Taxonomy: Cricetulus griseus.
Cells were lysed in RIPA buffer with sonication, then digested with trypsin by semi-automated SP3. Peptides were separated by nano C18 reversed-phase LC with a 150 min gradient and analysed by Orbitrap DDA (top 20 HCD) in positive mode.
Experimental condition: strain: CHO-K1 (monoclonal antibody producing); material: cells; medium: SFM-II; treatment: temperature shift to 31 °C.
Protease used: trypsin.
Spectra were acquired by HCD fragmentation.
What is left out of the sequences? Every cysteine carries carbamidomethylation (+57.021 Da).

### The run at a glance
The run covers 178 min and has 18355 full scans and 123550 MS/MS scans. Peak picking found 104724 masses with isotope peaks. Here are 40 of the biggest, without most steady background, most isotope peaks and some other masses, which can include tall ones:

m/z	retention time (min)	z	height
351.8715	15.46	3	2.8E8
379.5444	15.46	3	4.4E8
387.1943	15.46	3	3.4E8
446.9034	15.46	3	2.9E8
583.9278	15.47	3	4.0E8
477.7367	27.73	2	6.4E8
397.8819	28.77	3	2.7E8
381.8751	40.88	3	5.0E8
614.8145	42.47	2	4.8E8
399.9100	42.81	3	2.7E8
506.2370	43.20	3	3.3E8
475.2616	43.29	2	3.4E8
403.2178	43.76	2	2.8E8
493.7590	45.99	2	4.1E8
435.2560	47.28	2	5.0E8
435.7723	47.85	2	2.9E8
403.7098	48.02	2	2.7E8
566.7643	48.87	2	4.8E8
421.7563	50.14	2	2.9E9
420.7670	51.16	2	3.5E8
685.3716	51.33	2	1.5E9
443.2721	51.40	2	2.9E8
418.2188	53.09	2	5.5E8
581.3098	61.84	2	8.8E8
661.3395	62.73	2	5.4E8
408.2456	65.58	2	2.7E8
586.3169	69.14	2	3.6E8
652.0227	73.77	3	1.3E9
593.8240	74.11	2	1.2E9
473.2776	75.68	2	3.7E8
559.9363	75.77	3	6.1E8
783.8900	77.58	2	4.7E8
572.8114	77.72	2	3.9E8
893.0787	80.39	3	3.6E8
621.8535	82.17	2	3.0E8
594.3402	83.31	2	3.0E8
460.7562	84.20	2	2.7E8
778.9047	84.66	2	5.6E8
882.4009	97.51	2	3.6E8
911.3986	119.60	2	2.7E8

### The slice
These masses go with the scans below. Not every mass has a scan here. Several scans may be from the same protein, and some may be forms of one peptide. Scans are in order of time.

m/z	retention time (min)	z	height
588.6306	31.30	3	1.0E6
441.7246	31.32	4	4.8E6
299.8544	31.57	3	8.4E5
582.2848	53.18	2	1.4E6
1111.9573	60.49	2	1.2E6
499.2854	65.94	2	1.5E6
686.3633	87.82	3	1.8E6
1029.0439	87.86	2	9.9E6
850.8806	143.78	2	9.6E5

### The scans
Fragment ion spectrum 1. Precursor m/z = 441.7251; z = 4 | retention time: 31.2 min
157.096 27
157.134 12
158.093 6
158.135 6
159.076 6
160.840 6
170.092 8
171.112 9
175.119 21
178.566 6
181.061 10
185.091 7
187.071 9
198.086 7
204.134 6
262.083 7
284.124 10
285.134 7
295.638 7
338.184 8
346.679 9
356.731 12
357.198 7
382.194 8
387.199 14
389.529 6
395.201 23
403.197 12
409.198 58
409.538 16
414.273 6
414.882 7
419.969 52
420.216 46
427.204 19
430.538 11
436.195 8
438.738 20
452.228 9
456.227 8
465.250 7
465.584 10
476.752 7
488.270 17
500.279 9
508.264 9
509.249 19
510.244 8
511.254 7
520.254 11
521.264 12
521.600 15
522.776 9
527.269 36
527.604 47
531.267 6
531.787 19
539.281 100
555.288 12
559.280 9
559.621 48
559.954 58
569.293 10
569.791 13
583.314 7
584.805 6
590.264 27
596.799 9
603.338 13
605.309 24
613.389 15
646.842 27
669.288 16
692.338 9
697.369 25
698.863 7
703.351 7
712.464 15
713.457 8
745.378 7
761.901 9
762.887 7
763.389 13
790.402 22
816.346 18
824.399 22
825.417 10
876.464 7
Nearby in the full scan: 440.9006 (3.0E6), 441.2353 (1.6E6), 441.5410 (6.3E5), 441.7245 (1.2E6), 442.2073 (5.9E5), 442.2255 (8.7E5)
Peak annotations:
- y1, 175.119
- y2, 338.184
- y3, 395.201
- y4, 452.228
- y5, 509.249
- y8, 824.399
- y10++, 539.281
- y11++, 603.338
- y12++, 646.842
- y13++, 697.369
- y13+++, 465.250
- y14++, 761.901
- y14+++, 508.264
- y15++, 790.402
- y15+++, 527.269
- y16+++, 559.621
- y16++++, 419.969
- b2, 185.091
- y1-NH3, 158.093
- a2, 157.096
- internal PGE, 284.124
- y16++++ M+1, 420.216
- y13+++ M+1, 465.584
- y15+++ M+1, 527.604
- y16+++ M+1, 559.954
Best candidate: SPGETSKPRPFAGGGYR [0.99]
From: NSFL1 cofactor p47 (Nsfl1c, G3H6Y6)

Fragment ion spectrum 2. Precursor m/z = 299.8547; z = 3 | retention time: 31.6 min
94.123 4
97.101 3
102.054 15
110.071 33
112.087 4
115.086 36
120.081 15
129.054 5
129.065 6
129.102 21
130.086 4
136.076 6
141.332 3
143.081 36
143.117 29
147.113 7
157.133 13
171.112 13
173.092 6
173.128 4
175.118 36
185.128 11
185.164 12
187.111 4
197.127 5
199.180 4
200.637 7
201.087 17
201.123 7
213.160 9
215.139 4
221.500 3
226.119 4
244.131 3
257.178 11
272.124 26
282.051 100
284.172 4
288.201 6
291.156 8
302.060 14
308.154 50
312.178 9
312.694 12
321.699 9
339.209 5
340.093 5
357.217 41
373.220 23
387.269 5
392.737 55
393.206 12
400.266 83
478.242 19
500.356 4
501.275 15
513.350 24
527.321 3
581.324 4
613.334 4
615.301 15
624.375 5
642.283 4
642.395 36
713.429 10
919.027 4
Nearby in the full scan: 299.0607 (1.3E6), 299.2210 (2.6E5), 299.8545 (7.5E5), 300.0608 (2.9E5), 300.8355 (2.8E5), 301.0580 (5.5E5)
Peak annotations:
- y1, 175.118
- y3, 400.266
- y3++, 200.637
- y4, 513.350
- y4++, 257.178
- y5, 642.395
- y5++, 321.699
- y6, 713.429
- y6++, 357.217
- y7++, 392.737
- b2, 185.128
- y5-H2O, 624.375
- y5-H2O++, 312.694
- a2, 157.133
- internal AAE, 272.124
- immonium E, 102.054
- immonium R-NH3, 112.087
Best candidate: IAAEIPKR [0.99]
From: KDEL motif-containing protein 1 (H671_2g5847, A0A061IJC9)

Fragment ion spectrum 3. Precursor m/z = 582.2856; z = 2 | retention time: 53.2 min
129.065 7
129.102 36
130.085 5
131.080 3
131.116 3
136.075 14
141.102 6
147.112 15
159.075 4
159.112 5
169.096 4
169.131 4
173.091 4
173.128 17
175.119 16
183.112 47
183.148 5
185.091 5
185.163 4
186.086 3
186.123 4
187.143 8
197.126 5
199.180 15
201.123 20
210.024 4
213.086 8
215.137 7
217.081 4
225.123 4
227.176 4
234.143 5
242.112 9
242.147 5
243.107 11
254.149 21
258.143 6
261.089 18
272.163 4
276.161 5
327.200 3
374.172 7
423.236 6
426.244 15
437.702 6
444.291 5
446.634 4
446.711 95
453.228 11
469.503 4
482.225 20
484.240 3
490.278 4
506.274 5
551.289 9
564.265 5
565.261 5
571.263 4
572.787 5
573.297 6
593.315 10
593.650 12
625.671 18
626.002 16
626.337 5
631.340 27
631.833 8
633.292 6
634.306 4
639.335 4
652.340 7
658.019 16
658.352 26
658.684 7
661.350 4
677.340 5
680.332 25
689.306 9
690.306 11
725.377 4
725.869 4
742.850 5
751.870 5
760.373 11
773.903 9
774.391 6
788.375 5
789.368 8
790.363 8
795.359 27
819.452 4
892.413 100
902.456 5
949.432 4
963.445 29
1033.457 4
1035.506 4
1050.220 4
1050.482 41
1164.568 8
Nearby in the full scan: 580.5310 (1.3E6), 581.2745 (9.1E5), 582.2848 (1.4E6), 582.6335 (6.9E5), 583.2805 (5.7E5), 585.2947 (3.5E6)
Peak annotations:
- y1, 175.119
- y2, 276.161
- y3, 423.236
- y4, 551.289
- y5, 680.332
- y6, 795.359
- y7, 892.413
- y7++, 446.711
- y8, 963.445
- y8++, 482.225
- y9, 1050.482
- b2, 201.123
- b3, 272.163
- b5, 484.240
- y7-H2O++, 437.702
- y9-NH3, 1033.457
- b2-H2O, 183.112
- b3-H2O, 254.149
- a2, 173.128
- internal SA-CO, 131.080
- internal AP-CO, 141.102
- internal SA, 159.075
- internal AP, 169.096
- internal PD-CO, 185.091
- internal PD, 213.086
Best candidate: ISAPDEQFTR [0.99]
From: KDEL motif-containing protein 1 (H671_2g5847, A0A061IJC9)

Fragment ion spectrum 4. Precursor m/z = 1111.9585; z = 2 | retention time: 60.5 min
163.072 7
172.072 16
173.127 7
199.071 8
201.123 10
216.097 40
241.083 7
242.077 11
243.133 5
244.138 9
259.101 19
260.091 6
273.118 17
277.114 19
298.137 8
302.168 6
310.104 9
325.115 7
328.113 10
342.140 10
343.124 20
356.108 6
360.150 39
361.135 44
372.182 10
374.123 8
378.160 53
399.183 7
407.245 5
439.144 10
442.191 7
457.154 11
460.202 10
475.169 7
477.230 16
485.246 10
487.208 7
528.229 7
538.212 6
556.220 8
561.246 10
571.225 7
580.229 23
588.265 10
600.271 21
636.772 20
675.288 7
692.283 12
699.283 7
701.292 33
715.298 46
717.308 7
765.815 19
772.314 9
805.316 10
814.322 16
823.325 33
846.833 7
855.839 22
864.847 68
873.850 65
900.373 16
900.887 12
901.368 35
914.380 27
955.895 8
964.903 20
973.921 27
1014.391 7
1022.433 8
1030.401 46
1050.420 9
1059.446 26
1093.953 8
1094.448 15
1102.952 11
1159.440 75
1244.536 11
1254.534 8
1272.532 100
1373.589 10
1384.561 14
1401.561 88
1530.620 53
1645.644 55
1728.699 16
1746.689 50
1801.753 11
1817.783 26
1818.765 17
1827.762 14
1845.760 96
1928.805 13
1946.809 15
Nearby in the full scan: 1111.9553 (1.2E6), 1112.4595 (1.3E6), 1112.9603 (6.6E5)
Peak annotations:
- y2, 163.072
- y3, 277.114
- y4, 378.160
- y5, 477.230
- b2, 244.138
- b5, 485.246
- b6, 600.271
- b7, 715.298
- b8, 772.314
- b9, 901.368
- b10, 1030.401
- b11, 1159.440
- b11++, 580.229
- b12, 1272.532
- b12++, 636.772
- b13, 1401.561
- b13++, 701.292
- b14, 1530.620
- b14++, 765.815
- b15, 1645.644
- b15++, 823.325
- b16, 1746.689
- b16++, 873.850
- b17, 1845.760
- b18, 1946.809
- b18++, 973.921
- b20++, 1059.446
- y3-H2O, 259.101
- y3-NH3, 260.091
- y4-H2O, 360.150
- y4-NH3, 361.135
- y5-NH3, 460.202
- y6-NH3, 561.246
- y7-H2O, 675.288
- y8-NH3, 805.316
- b11-H2O++, 571.225
- b12-H2O, 1254.534
- b13-NH3, 1384.561
- b13-H2O++, 692.283
- b15-H2O++, 814.322
- b16-H2O, 1728.699
- b16-H2O++, 864.847
- b17-H2O, 1827.762
- b17-H2O++, 914.380
- b18-H2O, 1928.805
- b18-H2O++, 964.903
- b20-H2O++, 1050.420
- a12, 1244.536
- a13, 1373.589
- parent-H2O++, 1102.952
- internal NG, 172.072
- internal TV-CO, 173.127
- internal TV, 201.123
- internal TN, 216.097
- internal EL, 243.133
- internal TNG, 273.118
- internal EEDT, 475.169
Best candidate: RSGPSDDGEEELEEDTVTNGS [0.99]
From: Small nuclear ribonucleoprotein polypeptide A' (Snrpa1, A0A3L7HXL1)

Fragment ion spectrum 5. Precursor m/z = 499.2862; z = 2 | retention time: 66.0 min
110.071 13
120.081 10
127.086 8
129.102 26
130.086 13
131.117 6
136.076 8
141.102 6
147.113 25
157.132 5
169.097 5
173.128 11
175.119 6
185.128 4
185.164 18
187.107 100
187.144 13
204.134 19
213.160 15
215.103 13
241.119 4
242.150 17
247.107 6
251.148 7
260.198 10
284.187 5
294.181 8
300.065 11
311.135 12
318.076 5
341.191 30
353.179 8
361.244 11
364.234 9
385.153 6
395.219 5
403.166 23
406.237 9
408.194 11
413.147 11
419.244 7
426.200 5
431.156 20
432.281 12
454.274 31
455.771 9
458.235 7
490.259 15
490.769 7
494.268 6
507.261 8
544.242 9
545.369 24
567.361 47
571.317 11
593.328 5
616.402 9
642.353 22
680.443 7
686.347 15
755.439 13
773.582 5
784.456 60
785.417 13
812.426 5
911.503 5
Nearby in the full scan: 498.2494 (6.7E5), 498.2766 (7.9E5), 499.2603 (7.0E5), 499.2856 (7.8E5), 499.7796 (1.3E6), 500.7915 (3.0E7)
Peak annotations:
- y1, 175.119
- y4, 458.235
- y5, 571.317
- y6, 686.347
- y7, 785.417
- b2, 213.160
- a2, 185.164
- parent-NH3++, 490.769
Best candidate: VLVDIPEGR [0.90]
From: SH3 domain-containing protein 19 (Sh3d19, A0A9J7J7N0)

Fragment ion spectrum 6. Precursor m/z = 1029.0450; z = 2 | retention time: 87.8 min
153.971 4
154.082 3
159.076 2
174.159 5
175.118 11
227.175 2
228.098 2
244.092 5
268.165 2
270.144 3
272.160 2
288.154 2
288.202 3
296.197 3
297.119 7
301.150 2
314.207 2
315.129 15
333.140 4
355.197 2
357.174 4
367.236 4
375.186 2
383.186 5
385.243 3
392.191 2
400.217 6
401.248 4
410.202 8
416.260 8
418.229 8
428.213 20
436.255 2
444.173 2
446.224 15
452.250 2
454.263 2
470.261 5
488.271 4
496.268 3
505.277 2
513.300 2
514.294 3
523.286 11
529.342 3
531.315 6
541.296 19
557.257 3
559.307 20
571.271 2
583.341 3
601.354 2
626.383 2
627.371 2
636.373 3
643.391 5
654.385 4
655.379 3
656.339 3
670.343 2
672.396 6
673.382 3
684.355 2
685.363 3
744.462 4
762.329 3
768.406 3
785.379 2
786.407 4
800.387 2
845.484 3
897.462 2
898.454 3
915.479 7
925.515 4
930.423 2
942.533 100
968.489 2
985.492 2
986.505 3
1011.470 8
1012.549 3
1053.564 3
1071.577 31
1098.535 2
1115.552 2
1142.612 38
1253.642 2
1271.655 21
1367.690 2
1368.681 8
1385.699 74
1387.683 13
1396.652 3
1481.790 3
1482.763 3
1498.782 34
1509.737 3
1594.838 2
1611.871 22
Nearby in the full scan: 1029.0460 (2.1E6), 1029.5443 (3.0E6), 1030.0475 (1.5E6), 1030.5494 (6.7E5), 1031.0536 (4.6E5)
Peak annotations:
- y1, 175.118
- y2, 288.202
- y3, 416.260
- y4, 529.342
- y5, 643.391
- y7, 845.484
- y8, 942.533
- y9, 1071.577
- y10, 1142.612
- y11, 1271.655
- y12, 1385.699
- y13, 1498.782
- y14, 1611.871
- b2, 159.076
- b4, 333.140
- b5, 446.224
- b6, 559.307
- b7, 672.396
- b9, 915.479
- b10, 986.505
- b11, 1115.552
- y8-NH3, 925.515
- y9-H2O, 1053.564
- y11-H2O, 1253.642
- y12-H2O, 1367.690
- y12-NH3, 1368.681
- y14-NH3, 1594.838
- b3-H2O, 228.098
- b4-H2O, 315.129
- b5-H2O, 428.213
- b6-H2O, 541.296
- b7-H2O, 654.385
- b9-H2O, 897.462
- b9-NH3, 898.454
- b11-NH3, 1098.535
- a5, 418.229
- a6, 531.315
- internal IL, 227.175
- internal NE, 244.092
- internal SSI-H2O, 270.144
- internal SSI, 288.154
- internal SIL-H2O, 296.197
- internal SIL, 314.207
- internal INE, 357.174
- internal SSSI, 375.186
- internal NEAE, 444.173
- internal LINE, 470.261
Best candidate: ASSSILINEAEPTTNIQIR [0.99]
From: NSFL1 cofactor p47 (Nsfl1c, G3H6Y6)

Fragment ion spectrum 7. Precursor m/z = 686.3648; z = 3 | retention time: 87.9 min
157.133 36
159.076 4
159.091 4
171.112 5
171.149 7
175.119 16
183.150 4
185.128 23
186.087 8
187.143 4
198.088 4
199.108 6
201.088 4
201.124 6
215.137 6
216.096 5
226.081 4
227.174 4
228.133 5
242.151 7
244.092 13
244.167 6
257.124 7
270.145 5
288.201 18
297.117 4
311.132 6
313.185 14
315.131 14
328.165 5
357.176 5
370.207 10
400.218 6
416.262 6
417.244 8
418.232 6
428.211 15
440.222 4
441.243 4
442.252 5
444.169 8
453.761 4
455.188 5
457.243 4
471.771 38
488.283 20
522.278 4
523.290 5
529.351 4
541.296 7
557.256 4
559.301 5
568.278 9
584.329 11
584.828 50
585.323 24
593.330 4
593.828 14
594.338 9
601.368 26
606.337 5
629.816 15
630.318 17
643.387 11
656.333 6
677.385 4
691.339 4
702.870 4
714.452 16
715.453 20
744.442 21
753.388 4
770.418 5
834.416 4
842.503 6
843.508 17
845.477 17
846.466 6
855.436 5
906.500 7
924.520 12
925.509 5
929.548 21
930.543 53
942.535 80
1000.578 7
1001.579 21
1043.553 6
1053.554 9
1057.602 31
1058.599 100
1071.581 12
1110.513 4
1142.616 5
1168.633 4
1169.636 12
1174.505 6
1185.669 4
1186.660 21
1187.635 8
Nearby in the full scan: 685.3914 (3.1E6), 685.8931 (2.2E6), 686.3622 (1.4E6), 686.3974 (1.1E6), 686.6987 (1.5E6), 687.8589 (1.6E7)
The same neutral mass as scan 6, at another charge and at about the same time. Shared peaks include scan 6's y2, y3, y4, y5, y7, y8, y9 and y10.
Peak annotations:
- y1, 175.119
- y2, 288.201
- y3, 416.262
- y4, 529.351
- y5, 643.387
- y6, 744.442
- y7, 845.477
- y8, 942.535
- y8++, 471.771
- y9, 1071.581
- y10, 1142.616
- y16++, 906.500
- b2, 159.076
- b6, 559.301
- y8-H2O, 924.520
- y8-NH3, 925.509
- b4-H2O, 315.131
- b5-H2O, 428.211
- b6-H2O, 541.296
- internal INE, 357.176
- internal TNIQ, 457.243
Best candidate: ASSSILINEAEPTTNIQIR [0.99]
From: NSFL1 cofactor p47 (Nsfl1c, G3H6Y6)
Likely interfering peptide: ALQGASQIIAEIR, charge 2, m/z 685.39; its peaks: b2 185.128, b3 313.185, b4 370.207, y3 417.244, b5 441.243, y4 488.283, y5 601.368, b7 656.333, y6 714.452, y8 929.548, y9 1000.578, y10 1057.602

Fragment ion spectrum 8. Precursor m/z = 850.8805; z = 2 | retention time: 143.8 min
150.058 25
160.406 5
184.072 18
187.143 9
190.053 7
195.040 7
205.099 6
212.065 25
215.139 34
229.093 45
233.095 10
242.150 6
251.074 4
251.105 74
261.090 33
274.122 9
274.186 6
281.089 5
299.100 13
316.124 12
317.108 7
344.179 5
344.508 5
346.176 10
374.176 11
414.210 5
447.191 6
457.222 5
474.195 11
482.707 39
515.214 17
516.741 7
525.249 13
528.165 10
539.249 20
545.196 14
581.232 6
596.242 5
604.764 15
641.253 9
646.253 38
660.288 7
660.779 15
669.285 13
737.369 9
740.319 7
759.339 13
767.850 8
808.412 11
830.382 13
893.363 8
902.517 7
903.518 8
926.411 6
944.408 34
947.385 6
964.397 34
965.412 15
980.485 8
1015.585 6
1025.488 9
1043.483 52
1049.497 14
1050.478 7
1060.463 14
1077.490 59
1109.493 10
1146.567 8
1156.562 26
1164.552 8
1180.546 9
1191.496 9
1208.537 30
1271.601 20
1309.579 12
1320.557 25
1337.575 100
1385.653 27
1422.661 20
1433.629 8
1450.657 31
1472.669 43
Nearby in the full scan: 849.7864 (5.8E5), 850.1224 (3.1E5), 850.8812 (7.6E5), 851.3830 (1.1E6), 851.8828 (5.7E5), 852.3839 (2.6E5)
Peak annotations:
- y1, 150.058
- y2, 251.105
- y4, 515.214
- y5, 646.253
- y6, 759.339
- y7, 830.382
- y9, 1043.483
- y10, 1156.562
- y11, 1271.601
- y13, 1472.669
- b2, 229.093
- b3, 316.124
- b5, 545.196
- b12, 1337.575
- b13, 1450.657
- y2-H2O, 233.095
- y3-H2O, 346.176
- y8-H2O, 926.411
- b2-NH3, 212.065
- b3-NH3, 299.100
- b5-NH3, 528.165
- b6-NH3, 641.253
- b7-NH3, 740.319
- b12-NH3, 1320.557
- b13-NH3, 1433.629
- a12, 1309.579
- a13, 1422.661
- internal LT-CO, 187.143
- internal LT, 215.139
- internal SND, 317.108
Best candidate: NNSNDIVNAIMELTM plus a sodium ion in place of a proton (+21.982 Da), site not determined [0.90]
From: Nascent polypeptide-associated complex subunit alpha (LOC100762735, A0A8C2QLF0)

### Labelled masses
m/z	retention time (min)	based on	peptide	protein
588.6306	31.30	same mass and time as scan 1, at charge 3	SPGETSKPRPFAGGGYR	Nsfl1c
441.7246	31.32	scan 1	SPGETSKPRPFAGGGYR	Nsfl1c
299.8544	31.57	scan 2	IAAEIPKR	KDEL motif-containing protein 1 (A0A061IJC9)
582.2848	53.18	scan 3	ISAPDEQFTR	KDEL motif-containing protein 1 (A0A061IJC9)
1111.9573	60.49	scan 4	RSGPSDDGEEELEEDTVTNGS	Snrpa1
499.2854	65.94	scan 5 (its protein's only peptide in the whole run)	VLVDIPEGR	Sh3d19 (rests on one peptide)
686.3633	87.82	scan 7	ASSSILINEAEPTTNIQIR	Nsfl1c
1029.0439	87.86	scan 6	ASSSILINEAEPTTNIQIR	Nsfl1c
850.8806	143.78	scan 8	NNSNDIVNAIMELTM with a sodium ion in place of a proton (+21.982 Da); the site is not settled	Nascent polypeptide-associated complex subunit alpha (A0A8C2QLF0)

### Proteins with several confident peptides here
- Scans 1, 6 and 7: 2 peptides of NSFL1 cofactor p47 (Nsfl1c, G3H6Y6). These scans cover residues 142-158 and 285-303 of its 372 residues.
- Scans 2 and 3: 2 peptides of KDEL motif-containing protein 1 (H671_2g5847, A0A061IJC9). These scans cover residues 75-84 and 175-182 of its 951 residues.